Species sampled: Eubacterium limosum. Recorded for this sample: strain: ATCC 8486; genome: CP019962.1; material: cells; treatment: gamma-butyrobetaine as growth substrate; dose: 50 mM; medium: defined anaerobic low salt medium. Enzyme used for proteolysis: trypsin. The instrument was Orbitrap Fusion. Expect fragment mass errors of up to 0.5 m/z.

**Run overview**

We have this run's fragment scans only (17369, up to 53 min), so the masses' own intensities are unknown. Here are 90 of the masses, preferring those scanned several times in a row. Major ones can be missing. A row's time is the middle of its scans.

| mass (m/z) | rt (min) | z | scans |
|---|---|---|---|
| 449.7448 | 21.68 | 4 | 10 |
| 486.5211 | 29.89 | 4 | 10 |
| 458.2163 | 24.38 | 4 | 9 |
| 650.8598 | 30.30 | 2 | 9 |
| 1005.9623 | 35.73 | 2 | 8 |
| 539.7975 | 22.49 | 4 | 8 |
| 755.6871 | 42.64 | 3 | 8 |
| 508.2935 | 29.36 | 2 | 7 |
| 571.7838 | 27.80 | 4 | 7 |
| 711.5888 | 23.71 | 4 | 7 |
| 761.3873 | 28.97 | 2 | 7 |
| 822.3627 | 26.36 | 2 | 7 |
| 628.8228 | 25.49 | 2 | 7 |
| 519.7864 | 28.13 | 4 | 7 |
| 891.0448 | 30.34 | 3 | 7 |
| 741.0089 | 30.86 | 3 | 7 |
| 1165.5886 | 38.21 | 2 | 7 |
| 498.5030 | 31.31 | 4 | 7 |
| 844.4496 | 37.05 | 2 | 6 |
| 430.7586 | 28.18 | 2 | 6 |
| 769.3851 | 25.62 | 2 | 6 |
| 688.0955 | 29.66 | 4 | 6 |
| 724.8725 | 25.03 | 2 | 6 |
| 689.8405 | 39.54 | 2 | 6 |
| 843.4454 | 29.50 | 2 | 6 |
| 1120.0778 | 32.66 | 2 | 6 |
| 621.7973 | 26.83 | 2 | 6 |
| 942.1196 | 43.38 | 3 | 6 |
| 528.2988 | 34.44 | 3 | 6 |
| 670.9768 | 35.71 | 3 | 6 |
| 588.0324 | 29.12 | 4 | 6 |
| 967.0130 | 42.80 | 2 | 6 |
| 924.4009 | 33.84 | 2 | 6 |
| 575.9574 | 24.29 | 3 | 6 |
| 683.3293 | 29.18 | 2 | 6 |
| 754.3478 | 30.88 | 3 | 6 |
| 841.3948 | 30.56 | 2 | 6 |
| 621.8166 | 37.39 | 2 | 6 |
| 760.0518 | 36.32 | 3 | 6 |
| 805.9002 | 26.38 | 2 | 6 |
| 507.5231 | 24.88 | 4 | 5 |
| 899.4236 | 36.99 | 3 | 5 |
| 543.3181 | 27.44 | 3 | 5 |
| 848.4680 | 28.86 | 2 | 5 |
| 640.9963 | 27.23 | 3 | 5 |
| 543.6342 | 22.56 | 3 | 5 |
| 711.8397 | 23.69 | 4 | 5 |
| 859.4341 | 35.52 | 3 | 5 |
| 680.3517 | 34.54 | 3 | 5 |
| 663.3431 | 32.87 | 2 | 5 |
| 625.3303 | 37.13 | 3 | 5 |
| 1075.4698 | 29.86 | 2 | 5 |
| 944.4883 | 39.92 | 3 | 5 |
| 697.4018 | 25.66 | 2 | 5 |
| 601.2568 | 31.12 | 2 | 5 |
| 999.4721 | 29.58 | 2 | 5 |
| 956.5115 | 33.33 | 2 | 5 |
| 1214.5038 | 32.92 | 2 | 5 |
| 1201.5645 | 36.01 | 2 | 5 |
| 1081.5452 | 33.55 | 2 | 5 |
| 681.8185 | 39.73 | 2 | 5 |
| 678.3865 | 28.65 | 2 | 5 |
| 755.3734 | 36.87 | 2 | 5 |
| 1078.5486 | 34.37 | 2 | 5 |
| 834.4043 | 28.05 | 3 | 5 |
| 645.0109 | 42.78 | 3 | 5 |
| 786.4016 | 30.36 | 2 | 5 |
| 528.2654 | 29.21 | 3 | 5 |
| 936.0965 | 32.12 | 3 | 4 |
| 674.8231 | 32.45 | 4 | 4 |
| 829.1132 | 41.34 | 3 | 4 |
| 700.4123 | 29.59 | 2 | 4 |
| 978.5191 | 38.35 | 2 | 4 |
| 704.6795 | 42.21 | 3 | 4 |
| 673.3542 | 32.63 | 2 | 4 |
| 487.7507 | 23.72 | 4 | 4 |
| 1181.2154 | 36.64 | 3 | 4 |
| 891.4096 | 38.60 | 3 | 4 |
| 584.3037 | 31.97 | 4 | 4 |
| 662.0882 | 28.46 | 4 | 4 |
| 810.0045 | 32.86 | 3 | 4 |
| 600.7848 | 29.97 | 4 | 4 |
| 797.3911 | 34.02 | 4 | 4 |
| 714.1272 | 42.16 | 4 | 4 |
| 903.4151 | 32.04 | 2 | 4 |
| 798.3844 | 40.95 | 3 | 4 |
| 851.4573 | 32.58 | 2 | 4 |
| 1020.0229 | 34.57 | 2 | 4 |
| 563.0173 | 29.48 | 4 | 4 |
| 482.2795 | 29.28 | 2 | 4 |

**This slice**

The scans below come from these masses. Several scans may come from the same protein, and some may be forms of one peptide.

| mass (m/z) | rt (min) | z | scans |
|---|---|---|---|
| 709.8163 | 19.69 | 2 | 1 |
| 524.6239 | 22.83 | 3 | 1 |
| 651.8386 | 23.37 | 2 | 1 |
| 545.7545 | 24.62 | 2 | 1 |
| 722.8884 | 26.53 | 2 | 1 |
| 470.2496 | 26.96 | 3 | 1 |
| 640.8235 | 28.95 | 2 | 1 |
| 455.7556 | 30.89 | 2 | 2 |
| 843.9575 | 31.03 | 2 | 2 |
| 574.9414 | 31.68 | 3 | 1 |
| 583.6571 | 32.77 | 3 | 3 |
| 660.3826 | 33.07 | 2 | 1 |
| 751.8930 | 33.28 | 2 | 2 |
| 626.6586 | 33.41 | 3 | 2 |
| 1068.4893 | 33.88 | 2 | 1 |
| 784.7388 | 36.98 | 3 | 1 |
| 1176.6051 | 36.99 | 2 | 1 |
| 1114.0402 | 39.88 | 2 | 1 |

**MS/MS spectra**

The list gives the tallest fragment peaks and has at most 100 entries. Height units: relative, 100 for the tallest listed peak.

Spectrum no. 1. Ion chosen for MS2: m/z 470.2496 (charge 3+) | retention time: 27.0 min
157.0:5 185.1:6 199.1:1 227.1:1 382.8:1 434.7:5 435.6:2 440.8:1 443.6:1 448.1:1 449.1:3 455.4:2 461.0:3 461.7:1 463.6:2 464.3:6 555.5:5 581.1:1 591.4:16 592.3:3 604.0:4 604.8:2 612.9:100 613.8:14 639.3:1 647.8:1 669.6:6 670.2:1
Assignments:
555.5  y9++
612.9  y10++ +D
669.6  y11++ +L
185.1  b2 +AL
604.0  y10-H2O++
157.0  a2
464.3  parent-H2O+++
Proposed peptide: ALDTLVEDYNKK - 0.90
From: Glutamate decarboxylase (B2M23_12555, A0AAC9W3Q0)

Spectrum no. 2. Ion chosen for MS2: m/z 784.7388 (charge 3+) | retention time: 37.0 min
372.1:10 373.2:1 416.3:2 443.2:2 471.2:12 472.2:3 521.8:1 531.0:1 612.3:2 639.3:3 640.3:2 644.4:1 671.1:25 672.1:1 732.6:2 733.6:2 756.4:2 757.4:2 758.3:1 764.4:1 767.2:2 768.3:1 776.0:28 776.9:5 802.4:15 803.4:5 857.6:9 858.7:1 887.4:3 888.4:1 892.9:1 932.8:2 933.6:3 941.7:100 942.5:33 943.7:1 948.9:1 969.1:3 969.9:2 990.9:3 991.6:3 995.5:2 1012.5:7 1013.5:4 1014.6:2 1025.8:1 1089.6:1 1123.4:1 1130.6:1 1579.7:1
Assignments:
887.4  y7
671.1  y11++
776.0  y13++ +PL
857.6  y14++ +Y
941.7  y16++ +PA
990.9  y17++ +V
372.1  b3 +GWQ
471.2  b4 +V
639.3  b6 +PA
802.4  b7 +Y
1012.5  b9 +PL
969.1  b17++
373.2  b3 iso1
472.2  b4 iso1
803.4  b7 iso1
888.4  y7 iso1
1013.5  b9 iso1
Proposed peptide: GWQVPAYPLPENLQDDIIQR - 0.90
From: Glutamate decarboxylase (B2M23_12555, A0AAC9W3Q0)

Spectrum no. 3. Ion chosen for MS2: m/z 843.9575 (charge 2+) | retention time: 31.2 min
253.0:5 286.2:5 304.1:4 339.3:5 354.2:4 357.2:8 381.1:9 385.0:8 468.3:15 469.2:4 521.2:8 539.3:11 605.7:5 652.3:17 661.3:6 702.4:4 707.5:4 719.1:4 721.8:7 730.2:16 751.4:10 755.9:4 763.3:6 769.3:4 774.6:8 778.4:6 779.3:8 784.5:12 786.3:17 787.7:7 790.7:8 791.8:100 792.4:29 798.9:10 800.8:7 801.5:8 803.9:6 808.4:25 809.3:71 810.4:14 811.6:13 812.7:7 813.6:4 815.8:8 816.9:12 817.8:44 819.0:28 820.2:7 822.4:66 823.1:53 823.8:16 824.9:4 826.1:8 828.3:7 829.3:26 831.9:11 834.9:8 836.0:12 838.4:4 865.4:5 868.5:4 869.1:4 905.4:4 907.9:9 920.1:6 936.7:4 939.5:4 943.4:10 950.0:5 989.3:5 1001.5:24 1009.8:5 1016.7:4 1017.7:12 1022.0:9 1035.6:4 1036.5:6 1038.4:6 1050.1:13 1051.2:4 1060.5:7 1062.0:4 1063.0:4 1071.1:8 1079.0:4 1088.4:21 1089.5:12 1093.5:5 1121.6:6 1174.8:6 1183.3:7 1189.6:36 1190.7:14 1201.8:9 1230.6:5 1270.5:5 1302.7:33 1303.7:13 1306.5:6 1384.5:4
Assignments:
381.1  y3 +PHK
468.3  y4 +S
539.3  y5 +A
652.3  y6 +I
751.4  y7 +V
838.4  y8 +S
1001.5  y9 +Y
1088.4  y10 +S
1189.6  y11 +T
1302.7  y12 +I
730.2  y14++ +GV
286.2  b3 +DLG
1035.6  b10
521.2  y5-H2O
357.2  a4
834.9  parent-H2O++
469.2  y4 iso1
1089.5  y10 iso1
1190.7  y11 iso1
1303.7  y12 iso1
Proposed peptide: DLGVITSYSVIASPHK - 0.99
From: BMC domain-containing protein (B2M23_06205, A0A0U3FCA1)

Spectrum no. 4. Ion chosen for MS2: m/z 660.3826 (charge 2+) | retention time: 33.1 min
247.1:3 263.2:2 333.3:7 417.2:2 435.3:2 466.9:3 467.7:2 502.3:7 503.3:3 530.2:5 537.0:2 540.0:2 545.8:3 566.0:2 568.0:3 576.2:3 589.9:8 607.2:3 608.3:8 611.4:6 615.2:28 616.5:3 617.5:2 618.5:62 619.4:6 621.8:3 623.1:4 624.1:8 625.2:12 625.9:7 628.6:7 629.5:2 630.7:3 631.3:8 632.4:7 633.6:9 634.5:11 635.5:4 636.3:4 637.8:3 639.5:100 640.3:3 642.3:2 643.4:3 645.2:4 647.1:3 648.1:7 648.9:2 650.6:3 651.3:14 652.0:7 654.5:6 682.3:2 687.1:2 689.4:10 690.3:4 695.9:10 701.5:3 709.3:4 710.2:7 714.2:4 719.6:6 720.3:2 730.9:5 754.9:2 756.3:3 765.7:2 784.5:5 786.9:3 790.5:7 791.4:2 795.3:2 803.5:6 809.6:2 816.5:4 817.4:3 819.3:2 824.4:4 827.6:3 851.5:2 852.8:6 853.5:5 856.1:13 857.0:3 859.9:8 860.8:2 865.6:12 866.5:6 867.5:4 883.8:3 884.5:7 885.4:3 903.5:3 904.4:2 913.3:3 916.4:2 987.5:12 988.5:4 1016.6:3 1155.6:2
Assignments:
333.3  y3 +SVK
503.3  y5 +VA
689.4  y7 +GE
790.5  y8 +T
903.5  y9 +L
1016.6  y10 +L
417.2  b4
631.3  b6 +LT
987.5  b10
651.3  parent-H2O++
690.3  y7 iso1
791.4  y8 iso1
904.4  y9 iso1
988.5  b10 iso1
Proposed peptide: GFVLLTGEVASVK - 0.90
From: BMC domain-containing protein (B2M23_06205, A0A0U3FCA1)

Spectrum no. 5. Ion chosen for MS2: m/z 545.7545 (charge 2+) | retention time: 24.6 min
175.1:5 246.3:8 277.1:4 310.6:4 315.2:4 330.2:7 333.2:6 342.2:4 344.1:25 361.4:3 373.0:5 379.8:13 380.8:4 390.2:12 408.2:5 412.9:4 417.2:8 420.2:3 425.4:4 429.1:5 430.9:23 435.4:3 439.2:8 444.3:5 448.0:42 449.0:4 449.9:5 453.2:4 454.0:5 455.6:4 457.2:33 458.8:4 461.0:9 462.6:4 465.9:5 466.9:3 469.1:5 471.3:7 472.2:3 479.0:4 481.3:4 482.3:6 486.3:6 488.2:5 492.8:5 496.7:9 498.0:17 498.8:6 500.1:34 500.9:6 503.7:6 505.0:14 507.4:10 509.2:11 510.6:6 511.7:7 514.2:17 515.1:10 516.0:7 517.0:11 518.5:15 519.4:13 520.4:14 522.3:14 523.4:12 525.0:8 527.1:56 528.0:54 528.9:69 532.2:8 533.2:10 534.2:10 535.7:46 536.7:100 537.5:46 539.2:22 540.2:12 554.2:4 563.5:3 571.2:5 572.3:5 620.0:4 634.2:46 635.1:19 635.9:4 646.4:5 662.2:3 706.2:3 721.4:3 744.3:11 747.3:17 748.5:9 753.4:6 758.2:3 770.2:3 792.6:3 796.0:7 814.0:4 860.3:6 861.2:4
Assignments:
175.1  y1 +R
246.3  y2 +A
333.2  y3 +S
390.2  y4 +G
634.2  y6 +DE
747.3  y7 +L
430.9  y8++ +L
344.1  b3 +DDL
457.2  b4 +L
758.2  b7 +DEG
439.2  b4-H2O
554.2  b5-H2O
536.7  parent-H2O++
635.1  y6 iso1
748.5  y7 iso1
Proposed peptide: DDLLDEGSAR - 0.99
From: Glutamate decarboxylase (B2M23_12555, A0AAC9W3Q0)

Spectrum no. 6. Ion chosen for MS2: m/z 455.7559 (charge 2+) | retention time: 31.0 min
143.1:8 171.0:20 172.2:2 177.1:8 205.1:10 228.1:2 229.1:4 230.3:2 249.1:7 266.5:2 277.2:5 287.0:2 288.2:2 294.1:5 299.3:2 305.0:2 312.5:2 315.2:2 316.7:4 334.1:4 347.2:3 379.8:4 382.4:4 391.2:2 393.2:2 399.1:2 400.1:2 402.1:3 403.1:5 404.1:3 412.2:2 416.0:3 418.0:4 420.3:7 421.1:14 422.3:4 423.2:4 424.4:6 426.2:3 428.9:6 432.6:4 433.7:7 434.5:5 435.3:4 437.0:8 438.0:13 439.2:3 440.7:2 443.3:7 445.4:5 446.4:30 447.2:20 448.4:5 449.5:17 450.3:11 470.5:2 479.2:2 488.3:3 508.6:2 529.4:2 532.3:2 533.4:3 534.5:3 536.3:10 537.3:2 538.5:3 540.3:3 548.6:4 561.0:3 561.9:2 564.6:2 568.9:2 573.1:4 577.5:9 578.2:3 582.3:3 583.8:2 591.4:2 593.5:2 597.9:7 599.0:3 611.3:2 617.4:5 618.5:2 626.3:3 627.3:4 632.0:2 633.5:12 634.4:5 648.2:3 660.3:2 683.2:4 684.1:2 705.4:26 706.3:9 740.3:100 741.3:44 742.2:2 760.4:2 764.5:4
Assignments:
294.1  y2 +FK
423.2  y3 +E
536.3  y4 +I
683.2  y5 +F
740.3  y6 +G
171.0  b2 +AV
488.3  b5 +GFI
617.4  b6 +E
764.5  b7 +F
143.1  a2
446.4  parent-H2O++
537.3  y4 iso1
618.5  b6 iso1
684.1  y5 iso1
741.3  y6 iso1
Proposed peptide: AVGFIEFK - 0.99
From: BMC domain-containing protein (B2M23_06205, A0A0U3FCA1)

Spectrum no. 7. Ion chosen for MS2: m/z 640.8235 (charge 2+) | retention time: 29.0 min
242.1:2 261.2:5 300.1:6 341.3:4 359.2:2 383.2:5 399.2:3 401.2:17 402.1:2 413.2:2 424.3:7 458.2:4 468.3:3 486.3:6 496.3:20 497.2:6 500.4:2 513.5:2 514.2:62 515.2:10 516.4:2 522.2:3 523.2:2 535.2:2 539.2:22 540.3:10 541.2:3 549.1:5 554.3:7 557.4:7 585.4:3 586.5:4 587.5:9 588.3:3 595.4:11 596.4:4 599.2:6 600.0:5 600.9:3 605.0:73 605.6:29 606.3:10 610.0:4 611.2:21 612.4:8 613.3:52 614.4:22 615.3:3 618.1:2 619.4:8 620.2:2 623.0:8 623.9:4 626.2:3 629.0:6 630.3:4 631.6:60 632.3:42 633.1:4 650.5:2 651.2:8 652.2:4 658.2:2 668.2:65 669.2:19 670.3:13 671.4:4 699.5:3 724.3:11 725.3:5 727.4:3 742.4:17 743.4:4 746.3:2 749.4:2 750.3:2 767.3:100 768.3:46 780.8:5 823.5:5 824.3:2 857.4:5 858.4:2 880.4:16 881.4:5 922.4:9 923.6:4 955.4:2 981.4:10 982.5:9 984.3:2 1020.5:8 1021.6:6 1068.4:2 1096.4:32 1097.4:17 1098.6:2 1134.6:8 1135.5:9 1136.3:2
Assignments:
261.2  y2 +NK
424.3  y3 +Y
539.2  y4 +D
668.2  y5 +E
767.3  y6 +V
880.4  y7 +L
981.4  y8 +T
1096.4  y9 +D
605.6  y10++ +L
300.1  b3 +ALD
401.2  b4 +T
514.2  b5 +L
613.3  b6 +V
742.4  b7 +E
857.4  b8 +D
1020.5  b9 +Y
1134.6  b10 +N
522.2  y4-NH3
651.2  y5-NH3
749.4  y6-H2O
750.3  y6-NH3
383.2  b4-H2O
496.3  b5-H2O
724.3  b7-H2O
631.6  parent-H2O++
402.1  b4 iso1
497.2  b5-H2O iso1
515.2  b5 iso1
540.3  y4 iso1
614.4  b6 iso1
652.2  y5-NH3 iso1
669.2  y5 iso1
725.3  b7-H2O iso1
743.4  b7 iso1
768.3  y6 iso1
858.4  b8 iso1
881.4  y7 iso1
1021.6  b9 iso1
1097.4  y9 iso1
Proposed peptide: ALDTLVEDYNK - 0.99
From: Glutamate decarboxylase (B2M23_12555, A0AAC9W3Q0)

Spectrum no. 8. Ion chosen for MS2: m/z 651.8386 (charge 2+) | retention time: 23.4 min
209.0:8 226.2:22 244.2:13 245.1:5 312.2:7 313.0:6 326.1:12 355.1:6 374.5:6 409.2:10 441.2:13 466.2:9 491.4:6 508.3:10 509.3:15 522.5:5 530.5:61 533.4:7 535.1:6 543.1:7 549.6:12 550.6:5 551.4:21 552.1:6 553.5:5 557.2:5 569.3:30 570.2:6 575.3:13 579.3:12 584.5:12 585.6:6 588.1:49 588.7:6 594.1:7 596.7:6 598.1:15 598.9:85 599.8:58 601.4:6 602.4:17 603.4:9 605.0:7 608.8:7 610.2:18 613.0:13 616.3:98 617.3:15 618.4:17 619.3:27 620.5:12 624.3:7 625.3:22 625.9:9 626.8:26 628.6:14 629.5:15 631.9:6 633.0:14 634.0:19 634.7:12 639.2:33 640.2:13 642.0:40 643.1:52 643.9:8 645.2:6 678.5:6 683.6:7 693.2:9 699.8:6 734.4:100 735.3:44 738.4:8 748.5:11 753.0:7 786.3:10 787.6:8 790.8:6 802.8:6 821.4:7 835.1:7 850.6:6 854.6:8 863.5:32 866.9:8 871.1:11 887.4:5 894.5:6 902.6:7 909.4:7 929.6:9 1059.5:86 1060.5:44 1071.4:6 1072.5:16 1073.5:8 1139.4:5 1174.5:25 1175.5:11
Assignments:
409.2  y3 +AYR
508.3  y4 +V
734.4  y6 +PE
863.5  y7 +E
1059.5  y9 +PV
530.5  y9++
1174.5  y10 +D
588.1  y10++
244.2  b2 +KD
569.3  b5 +PVE
894.5  b8 +PEV
491.4  y4-NH3
619.3  y5-H2O
226.2  b2-H2O
551.4  b5-H2O
552.1  b5-NH3
643.1  parent-H2O++
570.2  b5 iso1
620.5  y5-H2O iso1
735.3  y6 iso1
1060.5  y9 iso1
1175.5  y10 iso1
Proposed peptide: KDPVEPEVAYR - 0.99
From: Glutamate decarboxylase (B2M23_12555, A0AAC9W3Q0)

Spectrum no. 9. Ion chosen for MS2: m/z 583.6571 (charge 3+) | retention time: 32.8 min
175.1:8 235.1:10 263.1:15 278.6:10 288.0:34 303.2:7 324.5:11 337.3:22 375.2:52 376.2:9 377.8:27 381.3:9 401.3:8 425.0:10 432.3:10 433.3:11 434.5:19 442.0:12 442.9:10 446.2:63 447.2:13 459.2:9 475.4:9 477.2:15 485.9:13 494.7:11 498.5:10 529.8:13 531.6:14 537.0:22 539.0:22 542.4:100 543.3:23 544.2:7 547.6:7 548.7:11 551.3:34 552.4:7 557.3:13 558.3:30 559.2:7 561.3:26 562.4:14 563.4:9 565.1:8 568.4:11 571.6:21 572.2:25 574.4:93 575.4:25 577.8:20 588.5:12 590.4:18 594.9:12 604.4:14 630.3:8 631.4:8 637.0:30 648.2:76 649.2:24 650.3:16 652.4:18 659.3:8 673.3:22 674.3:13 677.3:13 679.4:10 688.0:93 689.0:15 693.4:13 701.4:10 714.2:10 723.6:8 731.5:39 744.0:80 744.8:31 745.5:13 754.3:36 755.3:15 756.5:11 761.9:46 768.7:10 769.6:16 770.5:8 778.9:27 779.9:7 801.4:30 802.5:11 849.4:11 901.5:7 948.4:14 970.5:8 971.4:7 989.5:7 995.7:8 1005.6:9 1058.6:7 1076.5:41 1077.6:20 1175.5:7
Assignments:
175.1  y1 +R
288.0  y2 +I
375.2  y3 +S
446.2  y4 +A
574.4  y5 +Q
673.3  y6 +V
337.3  y6++
801.4  y8 +GA
401.3  y8++
537.0  y11++ +GDV
637.0  y13++ +IS
693.4  y14++ +I
744.0  y15++ +T
263.1  b2 +YV
477.2  b4 +TI
590.4  b5 +I
677.3  b6 +S
849.4  b8 +GD
948.4  b9 +V
1005.6  b10 +G
1076.5  b11 +A
539.0  b11++
1175.5  b12 +V
588.5  b12++
652.4  b13++ +Q
688.0  b14++ +A
731.5  b15++ +S
459.2  b4-H2O
659.3  b6-H2O
1058.6  b11-H2O
235.1  a2
577.8  parent-H2O+++
376.2  y3 iso1
447.2  y4 iso1
575.4  y5 iso1
802.5  y8 iso1
1077.6  b11 iso1
Proposed peptide: YVTIISGDVGAVQASIR - 0.99
From: BMC domain-containing protein (B2M23_06205, A0A0U3FCA1)

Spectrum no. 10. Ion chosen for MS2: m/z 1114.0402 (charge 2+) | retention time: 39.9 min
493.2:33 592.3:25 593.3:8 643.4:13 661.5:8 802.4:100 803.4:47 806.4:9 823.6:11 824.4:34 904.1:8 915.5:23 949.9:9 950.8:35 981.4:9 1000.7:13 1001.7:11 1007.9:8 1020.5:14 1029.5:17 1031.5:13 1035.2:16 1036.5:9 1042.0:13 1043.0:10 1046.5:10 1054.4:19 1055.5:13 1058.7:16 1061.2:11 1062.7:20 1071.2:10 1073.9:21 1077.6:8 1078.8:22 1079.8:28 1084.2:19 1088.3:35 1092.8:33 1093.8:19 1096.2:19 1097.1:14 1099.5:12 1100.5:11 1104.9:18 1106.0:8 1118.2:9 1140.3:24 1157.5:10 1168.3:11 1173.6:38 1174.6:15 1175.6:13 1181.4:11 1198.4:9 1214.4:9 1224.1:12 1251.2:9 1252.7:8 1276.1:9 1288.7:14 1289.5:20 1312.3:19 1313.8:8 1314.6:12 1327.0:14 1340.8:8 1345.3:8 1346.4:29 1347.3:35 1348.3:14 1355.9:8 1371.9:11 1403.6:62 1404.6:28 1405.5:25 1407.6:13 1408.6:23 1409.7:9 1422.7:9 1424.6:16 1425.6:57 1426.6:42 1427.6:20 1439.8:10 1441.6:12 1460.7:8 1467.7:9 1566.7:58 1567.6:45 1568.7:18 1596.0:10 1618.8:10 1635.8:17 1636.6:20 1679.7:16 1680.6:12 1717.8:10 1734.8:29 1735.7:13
Assignments:
493.2  y3 +C[+57.0215]WK
592.3  y4 +V
802.4  y6 +PI
915.5  y7 +L
1029.5  y8 +N
1173.6  y10 +GS
1288.7  y11 +D
1403.6  y12 +N[+0.9840]
1566.7  y13 +Y
1679.7  y14 +I
1035.2  y17++ +LFE
661.5  b6
824.4  b7 +Y
1054.4  b9 +N[+0.9840]D
1425.6  b13
1635.8  b15 +PI
1734.8  b16 +V
643.4  b6-H2O
806.4  b7-H2O
1407.6  b13-H2O
1408.6  b13-NH3
1618.8  b15-NH3
1717.8  b16-NH3
1104.9  parent-H2O++
593.3  y4 iso1
803.4  y6 iso1
1055.5  b9 iso1
1174.6  y10 iso1
1404.6  y12 iso1
1409.7  b13-NH3 iso1
1426.6  b13 iso1
1567.6  y13 iso1
1636.6  b15 iso1
1680.6  y14 iso1
1735.7  b16 iso1
Proposed peptide: TGLFEIYN[+0.9840]DGSNLPIVC[+57.0215]WK - 0.95
From: Glutamate decarboxylase (B2M23_12555, A0AAC9W3Q0)

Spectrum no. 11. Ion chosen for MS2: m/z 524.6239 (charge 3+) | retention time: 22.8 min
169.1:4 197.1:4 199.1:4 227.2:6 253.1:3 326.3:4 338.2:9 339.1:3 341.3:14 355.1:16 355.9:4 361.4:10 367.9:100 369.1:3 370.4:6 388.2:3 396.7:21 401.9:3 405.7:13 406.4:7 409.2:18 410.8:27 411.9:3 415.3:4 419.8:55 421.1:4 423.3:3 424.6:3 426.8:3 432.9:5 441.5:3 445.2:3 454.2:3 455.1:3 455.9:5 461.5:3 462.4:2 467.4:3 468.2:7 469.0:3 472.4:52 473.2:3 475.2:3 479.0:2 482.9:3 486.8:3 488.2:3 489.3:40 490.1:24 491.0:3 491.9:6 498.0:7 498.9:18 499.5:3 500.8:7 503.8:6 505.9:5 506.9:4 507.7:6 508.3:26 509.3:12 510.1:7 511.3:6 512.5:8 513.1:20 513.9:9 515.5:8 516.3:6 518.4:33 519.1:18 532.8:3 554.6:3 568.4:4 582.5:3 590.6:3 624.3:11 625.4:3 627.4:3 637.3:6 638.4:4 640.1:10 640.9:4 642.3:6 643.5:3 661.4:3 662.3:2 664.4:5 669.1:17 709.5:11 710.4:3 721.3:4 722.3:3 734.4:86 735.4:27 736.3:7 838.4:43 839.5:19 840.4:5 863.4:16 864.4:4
Against scan 8, this peptide measures about 269.19 Da heavier. The peaks in common include scan 8's y3, y4, y6 and y7. Moved by the same mass: scan 8's b2 to 513.1 (b4 here), b5 to 838.4 (b7 here).
Assignments:
338.2  y2 +YR
409.2  y3 +A
508.3  y4 +V
637.3  y5 +E
734.4  y6 +P
367.9  y6++
863.4  y7 +E
513.1  b4
709.5  b6 +PV
355.1  b6++
838.4  b7 +E
419.8  b7++
410.8  b7-H2O++
710.4  b6 iso1
735.4  y6 iso1
839.5  b7 iso1
864.4  y7 iso1
Proposed peptide: LRKDPVEPEVAYR - 0.99
From: Glutamate decarboxylase (B2M23_12555, A0AAC9W3Q0)

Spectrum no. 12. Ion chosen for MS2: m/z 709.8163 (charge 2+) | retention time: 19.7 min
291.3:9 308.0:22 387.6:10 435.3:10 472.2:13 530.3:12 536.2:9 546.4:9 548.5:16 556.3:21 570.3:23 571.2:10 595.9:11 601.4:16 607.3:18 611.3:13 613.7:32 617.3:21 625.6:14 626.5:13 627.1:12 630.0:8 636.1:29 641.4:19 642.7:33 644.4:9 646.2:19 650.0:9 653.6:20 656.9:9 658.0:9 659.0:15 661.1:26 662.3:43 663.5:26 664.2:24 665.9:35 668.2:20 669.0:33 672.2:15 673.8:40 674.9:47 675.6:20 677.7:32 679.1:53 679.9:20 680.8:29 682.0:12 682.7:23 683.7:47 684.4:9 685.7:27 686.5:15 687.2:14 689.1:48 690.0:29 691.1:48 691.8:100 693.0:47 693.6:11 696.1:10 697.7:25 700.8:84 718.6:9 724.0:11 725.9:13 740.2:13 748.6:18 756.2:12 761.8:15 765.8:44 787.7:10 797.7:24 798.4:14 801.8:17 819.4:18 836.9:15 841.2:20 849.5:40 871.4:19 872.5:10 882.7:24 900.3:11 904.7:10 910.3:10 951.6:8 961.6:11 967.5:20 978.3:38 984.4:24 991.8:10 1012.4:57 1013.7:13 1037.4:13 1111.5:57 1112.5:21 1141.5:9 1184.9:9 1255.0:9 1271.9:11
Assignments:
435.3  y3 +EMR
548.5  y4 +I
849.5  y6 +WD
1012.4  y7 +Y
1111.5  y8 +V
308.0  b2 +FC[+57.0215]
570.3  b4 +VY
756.2  b5 +W
871.4  b6 +D
984.4  b7 +I
530.3  y4-H2O
700.8  parent-H2O++
571.2  b4 iso1
872.5  b6 iso1
1112.5  y8 iso1
Proposed peptide: FC[+57.0215]VYWDIEMR - 0.99
From: Glutamate decarboxylase (B2M23_12555, A0AAC9W3Q0)

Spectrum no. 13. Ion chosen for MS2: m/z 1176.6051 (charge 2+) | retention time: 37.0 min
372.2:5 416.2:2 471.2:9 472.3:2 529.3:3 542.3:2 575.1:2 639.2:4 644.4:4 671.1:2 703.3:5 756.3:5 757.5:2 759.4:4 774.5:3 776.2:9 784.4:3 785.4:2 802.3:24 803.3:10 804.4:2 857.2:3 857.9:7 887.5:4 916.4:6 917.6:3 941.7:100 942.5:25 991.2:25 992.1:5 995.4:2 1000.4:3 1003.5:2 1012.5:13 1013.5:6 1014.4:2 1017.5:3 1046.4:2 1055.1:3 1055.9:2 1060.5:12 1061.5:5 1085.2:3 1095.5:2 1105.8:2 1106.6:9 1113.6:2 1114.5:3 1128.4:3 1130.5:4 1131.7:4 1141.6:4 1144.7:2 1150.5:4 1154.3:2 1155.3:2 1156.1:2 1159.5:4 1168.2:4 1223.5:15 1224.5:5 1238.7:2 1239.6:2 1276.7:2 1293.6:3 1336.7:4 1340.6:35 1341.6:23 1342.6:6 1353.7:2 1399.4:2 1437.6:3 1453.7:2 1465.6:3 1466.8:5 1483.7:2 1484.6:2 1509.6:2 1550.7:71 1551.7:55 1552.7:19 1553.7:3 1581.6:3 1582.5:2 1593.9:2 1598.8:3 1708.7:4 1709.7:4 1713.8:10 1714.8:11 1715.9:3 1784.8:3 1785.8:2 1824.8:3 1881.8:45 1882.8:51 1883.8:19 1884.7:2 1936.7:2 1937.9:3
Same neutral mass as scan 2, at another charge and at about the same time. Shared peaks include that scan's b4, b6, b7, b9, y7, y13++, y16++ and y17++.
Assignments:
416.2  y3 +IQR
529.3  y4 +I
644.4  y5 +D
759.4  y6 +D
887.5  y7 +Q
1000.4  y8 +L
1114.5  y9 +N
1340.6  y11 +PE
1550.7  y13 +PL
776.2  y13++
1713.8  y14 +Y
1784.8  y15 +A
1881.8  y16 +P
941.7  y16++
991.2  y17++ +V
1055.1  y18++ +Q
372.2  b3 +GWQ
471.2  b4 +V
639.2  b6 +PA
802.3  b7 +Y
1012.5  b9 +PL
1238.7  b11 +PE
1465.6  b13 +NL
1708.7  b15 +QD
1936.7  b17 +DI
784.4  b7-H2O
995.4  b9-NH3
774.5  a7
472.3  b4 iso1
803.3  b7 iso1
1013.5  b9 iso1
1239.6  b11 iso1
1341.6  y11 iso1
1551.7  y13 iso1
1709.7  b15 iso1
1714.8  y14 iso1
1785.8  y15 iso1
1882.8  y16 iso1
1937.9  b17 iso1
Proposed peptide: GWQVPAYPLPENLQDDIIQR - 0.99
From: Glutamate decarboxylase (B2M23_12555, A0AAC9W3Q0)

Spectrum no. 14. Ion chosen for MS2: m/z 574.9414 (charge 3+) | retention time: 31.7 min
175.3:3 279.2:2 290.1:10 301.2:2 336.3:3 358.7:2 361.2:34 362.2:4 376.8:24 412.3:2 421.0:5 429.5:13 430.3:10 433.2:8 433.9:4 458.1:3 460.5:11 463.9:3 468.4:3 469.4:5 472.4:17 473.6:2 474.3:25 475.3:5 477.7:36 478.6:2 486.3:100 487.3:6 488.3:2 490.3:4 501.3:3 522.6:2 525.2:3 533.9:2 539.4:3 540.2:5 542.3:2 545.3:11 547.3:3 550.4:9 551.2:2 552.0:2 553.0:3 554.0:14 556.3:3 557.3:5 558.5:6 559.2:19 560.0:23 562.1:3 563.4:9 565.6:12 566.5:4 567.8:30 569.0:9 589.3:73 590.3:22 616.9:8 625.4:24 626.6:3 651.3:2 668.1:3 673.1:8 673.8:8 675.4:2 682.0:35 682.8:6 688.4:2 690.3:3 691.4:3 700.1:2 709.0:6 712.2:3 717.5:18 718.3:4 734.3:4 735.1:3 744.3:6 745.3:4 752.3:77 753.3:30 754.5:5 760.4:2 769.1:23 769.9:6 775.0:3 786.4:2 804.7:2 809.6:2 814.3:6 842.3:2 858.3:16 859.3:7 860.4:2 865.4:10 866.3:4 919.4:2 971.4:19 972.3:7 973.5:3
Assignments:
290.1  y2 +DR
361.2  y3 +A
474.3  y4 +L
589.3  y5 +D
752.3  y6 +Y
376.8  y6++
865.4  y7 +L
433.2  y7++
490.3  y8++ +N
769.1  y12++
301.2  b3 +DAN
744.3  b6 +KEW
858.3  b7 +N
429.5  b7++
971.4  b8 +L
486.3  b8++
567.8  b9++ +Y
625.4  b10++ +D
682.0  b11++ +L
717.5  b12++ +A
734.3  y6-H2O
540.2  b5-H2O
477.7  b8-H2O++ or b8-NH3++
362.2  y3 iso1
475.3  y4 iso1
590.3  y5 iso1
753.3  y6 iso1
859.3  b7 iso1
866.3  y7 iso1
972.3  b8 iso1
Proposed peptide: DANKEWNLYDLADR - 0.99
From: Glutamate decarboxylase (B2M23_12555, A0AAC9W3Q0)

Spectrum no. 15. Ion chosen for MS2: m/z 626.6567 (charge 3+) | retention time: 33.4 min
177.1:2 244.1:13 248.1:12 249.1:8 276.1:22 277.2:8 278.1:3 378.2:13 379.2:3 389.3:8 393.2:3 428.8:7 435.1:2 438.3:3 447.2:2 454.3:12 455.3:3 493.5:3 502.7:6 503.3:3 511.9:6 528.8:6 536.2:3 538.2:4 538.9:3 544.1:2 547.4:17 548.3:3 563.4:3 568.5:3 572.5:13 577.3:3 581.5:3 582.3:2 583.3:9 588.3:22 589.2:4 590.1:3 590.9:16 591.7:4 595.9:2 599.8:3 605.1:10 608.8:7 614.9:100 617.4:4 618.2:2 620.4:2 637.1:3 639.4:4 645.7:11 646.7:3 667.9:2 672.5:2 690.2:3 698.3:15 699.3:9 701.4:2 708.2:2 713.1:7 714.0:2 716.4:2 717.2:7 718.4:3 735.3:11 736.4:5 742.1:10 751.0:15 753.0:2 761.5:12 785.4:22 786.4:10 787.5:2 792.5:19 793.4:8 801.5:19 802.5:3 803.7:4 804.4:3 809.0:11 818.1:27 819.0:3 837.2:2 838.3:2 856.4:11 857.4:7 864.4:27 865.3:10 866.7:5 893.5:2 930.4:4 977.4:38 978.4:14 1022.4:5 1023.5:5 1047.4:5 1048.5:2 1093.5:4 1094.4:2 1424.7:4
Assignments:
244.1  y2 +PK
454.3  y4 +PL
583.3  y5 +E
698.3  y6 +D
785.4  y7 +S
393.2  y7++
856.4  y8 +A
428.8  y8++
493.5  y9++ +E
572.5  y11++ +GT
645.7  y12++ +F
751.0  y14++ +PI
801.5  y15++ +T
378.2  b3 +YLT
588.3  b5 +PI
735.3  b6 +F
893.5  b8 +GT
1022.4  b9 +E
511.9  b9++
1093.5  b10 +A
547.4  b10++
590.9  b11++ +S
1424.7  b13 +DE
761.5  b14++ +P
818.1  b15++ +L
742.1  y14-H2O++
438.3  b8-H2O++
809.0  b15-H2O++
792.5  b7 or y15-H2O++
379.2  b3 iso1
455.3  y4 iso1
589.2  b5 iso1
699.3  y6 iso1
736.4  b6 iso1
786.4  y7 iso1
1023.5  b9 iso1
1094.4  b10 iso1
Proposed peptide: YLTPIFGTEASDEPLPK - 0.99
From: Glutamate decarboxylase (B2M23_12555, A0AAC9W3Q0)

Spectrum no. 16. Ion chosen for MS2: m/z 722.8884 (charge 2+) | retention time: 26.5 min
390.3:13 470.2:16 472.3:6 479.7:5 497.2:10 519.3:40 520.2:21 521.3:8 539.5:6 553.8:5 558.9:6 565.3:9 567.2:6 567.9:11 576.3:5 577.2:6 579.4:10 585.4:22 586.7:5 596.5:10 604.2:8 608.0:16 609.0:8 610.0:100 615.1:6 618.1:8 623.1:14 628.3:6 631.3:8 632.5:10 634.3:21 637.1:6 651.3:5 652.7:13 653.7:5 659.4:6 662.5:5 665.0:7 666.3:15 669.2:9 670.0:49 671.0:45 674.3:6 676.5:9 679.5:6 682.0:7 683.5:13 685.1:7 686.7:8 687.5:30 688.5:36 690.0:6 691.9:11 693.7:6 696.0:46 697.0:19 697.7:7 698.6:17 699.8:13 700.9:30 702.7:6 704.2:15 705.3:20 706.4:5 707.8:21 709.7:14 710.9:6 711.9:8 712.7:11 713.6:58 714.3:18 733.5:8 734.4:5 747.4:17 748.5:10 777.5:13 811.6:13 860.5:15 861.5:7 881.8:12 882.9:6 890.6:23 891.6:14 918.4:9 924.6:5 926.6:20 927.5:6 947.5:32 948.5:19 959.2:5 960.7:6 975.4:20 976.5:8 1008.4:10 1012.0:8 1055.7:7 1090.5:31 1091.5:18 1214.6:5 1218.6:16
Compared with scan 5, the neutral mass is about 354.27 Da heavier. The peaks in common include that scan's y4, y6 and y7. Moved by the same mass: scan 5's b4 to 811.6 (b7 here).
Assignments:
390.3  y4
519.3  y5 +E
634.3  y6 +D
747.4  y7 +L
860.5  y8 +L
975.4  y9 +D
1090.5  y10 +D
1218.6  y11 +K
610.0  y11++
470.2  b4
585.4  b5 +D
811.6  b7 +LL
926.6  b8 +D
1055.7  b9 +E
713.6  parent-H2O++
748.5  y7 iso1
861.5  y8 iso1
927.5  b8 iso1
976.5  y9 iso1
1091.5  y10 iso1
Proposed peptide: LIKDDLLDEGSAR - 0.99
From: Glutamate decarboxylase (B2M23_12555, A0AAC9W3Q0)

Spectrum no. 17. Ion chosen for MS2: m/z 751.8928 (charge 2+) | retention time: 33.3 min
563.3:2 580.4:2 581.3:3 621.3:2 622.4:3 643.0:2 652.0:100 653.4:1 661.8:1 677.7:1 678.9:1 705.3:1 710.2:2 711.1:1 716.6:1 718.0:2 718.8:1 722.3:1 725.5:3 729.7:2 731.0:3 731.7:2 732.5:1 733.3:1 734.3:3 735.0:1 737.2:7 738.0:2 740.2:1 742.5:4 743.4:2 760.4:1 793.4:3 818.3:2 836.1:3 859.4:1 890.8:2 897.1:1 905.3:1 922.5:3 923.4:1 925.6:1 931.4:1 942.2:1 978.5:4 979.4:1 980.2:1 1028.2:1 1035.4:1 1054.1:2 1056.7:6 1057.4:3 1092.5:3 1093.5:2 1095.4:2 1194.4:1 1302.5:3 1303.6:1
Assignments:
793.4  y7
922.5  y8 +E
1092.5  y10 +GI
1302.5  y12 +PI
652.0  y12++
581.3  b6
563.3  b6-H2O
923.4  y8 iso1
1093.5  y10 iso1
1303.6  y12 iso1
Proposed peptide: SIPIGIEATDDMLK - 0.99
From: BMC domain-containing protein (B2M23_06205, A0A0U3FCA1)

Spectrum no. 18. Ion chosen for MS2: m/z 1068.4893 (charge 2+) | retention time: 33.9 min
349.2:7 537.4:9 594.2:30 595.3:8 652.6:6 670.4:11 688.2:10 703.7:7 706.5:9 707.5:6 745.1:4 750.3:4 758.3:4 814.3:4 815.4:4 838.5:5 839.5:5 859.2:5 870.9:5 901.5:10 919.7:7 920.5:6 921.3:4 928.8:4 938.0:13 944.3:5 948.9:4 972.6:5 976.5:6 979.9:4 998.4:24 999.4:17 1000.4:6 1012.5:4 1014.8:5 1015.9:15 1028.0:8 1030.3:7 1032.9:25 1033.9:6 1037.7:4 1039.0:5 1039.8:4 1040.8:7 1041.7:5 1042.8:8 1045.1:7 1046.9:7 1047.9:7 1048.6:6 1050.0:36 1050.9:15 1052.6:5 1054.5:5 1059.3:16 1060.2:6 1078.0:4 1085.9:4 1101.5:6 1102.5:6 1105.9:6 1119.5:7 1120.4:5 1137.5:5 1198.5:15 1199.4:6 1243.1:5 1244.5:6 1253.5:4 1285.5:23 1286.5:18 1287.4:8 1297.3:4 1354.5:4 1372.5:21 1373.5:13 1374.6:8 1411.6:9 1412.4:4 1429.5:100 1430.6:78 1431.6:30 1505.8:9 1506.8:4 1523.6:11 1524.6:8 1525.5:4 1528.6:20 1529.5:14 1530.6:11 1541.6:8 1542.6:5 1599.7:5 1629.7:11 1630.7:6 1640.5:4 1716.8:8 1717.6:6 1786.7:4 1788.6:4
Assignments:
349.2  y3 +AMK
537.4  y5 +GM
594.2  y6 +G
838.5  y8 +ML
998.4  y9 +C[+57.0215]
1198.5  y11 +EA
1285.5  y12 +S
1372.5  y13 +S
1429.5  y14 +G
1528.6  y15 +V
1629.7  y16 +T
1716.8  y17 +S
938.0  y19++ +GT
1137.5  b12
1541.6  b15 +C[+57.0215]ML
1786.7  b18 +GGM
1354.5  y13-H2O
1411.6  y14-H2O
688.2  b7-H2O
1048.6  b11-H2O
1119.5  b12-H2O
1523.6  b15-H2O
706.5  y14-H2O++ or b7
595.3  y6 iso1
999.4  y9 iso1
1120.4  b12-H2O iso1
1199.4  y11 iso1
1286.5  y12 iso1
1373.5  y13 iso1
1430.6  y14 iso1
1524.6  b15-H2O iso1
1529.5  y15 iso1
1542.6  b15 iso1
1630.7  y16 iso1
1717.6  y17 iso1
Proposed peptide: FLGTSTVGSSEAC[+57.0215]MLGGMAMK selected as M+1 - 0.99
From: Glutamate decarboxylase (B2M23_12555, A0AAC9W3Q0)

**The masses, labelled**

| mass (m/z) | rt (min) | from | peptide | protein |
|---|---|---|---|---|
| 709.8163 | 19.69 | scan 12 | FC[+57.0215]VYWDIEMR | Glutamate decarboxylase (A0AAC9W3Q0) |
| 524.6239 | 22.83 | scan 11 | LRKDPVEPEVAYR | Glutamate decarboxylase (A0AAC9W3Q0) |
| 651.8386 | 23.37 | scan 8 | KDPVEPEVAYR | Glutamate decarboxylase (A0AAC9W3Q0) |
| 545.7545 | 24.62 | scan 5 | DDLLDEGSAR | Glutamate decarboxylase (A0AAC9W3Q0) |
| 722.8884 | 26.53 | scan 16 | LIKDDLLDEGSAR | Glutamate decarboxylase (A0AAC9W3Q0) |
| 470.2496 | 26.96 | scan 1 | ALDTLVEDYNKK | Glutamate decarboxylase (A0AAC9W3Q0) |
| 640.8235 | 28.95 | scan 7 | ALDTLVEDYNK | Glutamate decarboxylase (A0AAC9W3Q0) |
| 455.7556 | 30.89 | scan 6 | AVGFIEFK | BMC domain-containing protein (A0A0U3FCA1) |
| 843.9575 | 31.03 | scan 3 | DLGVITSYSVIASPHK | BMC domain-containing protein (A0A0U3FCA1) |
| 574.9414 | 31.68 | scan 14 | DANKEWNLYDLADR | Glutamate decarboxylase (A0AAC9W3Q0) |
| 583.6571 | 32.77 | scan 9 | YVTIISGDVGAVQASIR | BMC domain-containing protein (A0A0U3FCA1) |
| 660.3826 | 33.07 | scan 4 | GFVLLTGEVASVK | BMC domain-containing protein (A0A0U3FCA1) |
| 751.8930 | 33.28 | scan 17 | SIPIGIEATDDMLK | BMC domain-containing protein (A0A0U3FCA1) |
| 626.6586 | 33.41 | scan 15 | YLTPIFGTEASDEPLPK | Glutamate decarboxylase (A0AAC9W3Q0) |
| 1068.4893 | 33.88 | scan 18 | FLGTSTVGSSEAC[+57.0215]MLGGMAMK selected as M+1 | Glutamate decarboxylase (A0AAC9W3Q0) |
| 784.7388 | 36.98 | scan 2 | GWQVPAYPLPENLQDDIIQR | Glutamate decarboxylase (A0AAC9W3Q0) |
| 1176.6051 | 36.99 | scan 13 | GWQVPAYPLPENLQDDIIQR | Glutamate decarboxylase (A0AAC9W3Q0) |
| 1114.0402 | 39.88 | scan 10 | TGLFEIYN[+0.9840]DGSNLPIVC[+57.0215]WK | Glutamate decarboxylase (A0AAC9W3Q0) |

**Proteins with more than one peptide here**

- Scans 1, 2, 5, 7, 8, 10, 11, 12, 13, 14, 15, 16 and 18: 12 peptides of Glutamate decarboxylase (B2M23_12555, A0AAC9W3Q0). These scans cover residues 15-31, 34-59, 118-138, 172-181, 225-236, 364-382, 386-399 and 404-423 of its 472 residues.
- Scans 3, 4, 6, 9 and 17: 5 peptides of BMC domain-containing protein (B2M23_06205, A0A0U3FCA1). These scans cover residues 4-25, 42-58, 136-148 and 160-175 of its 182 residues.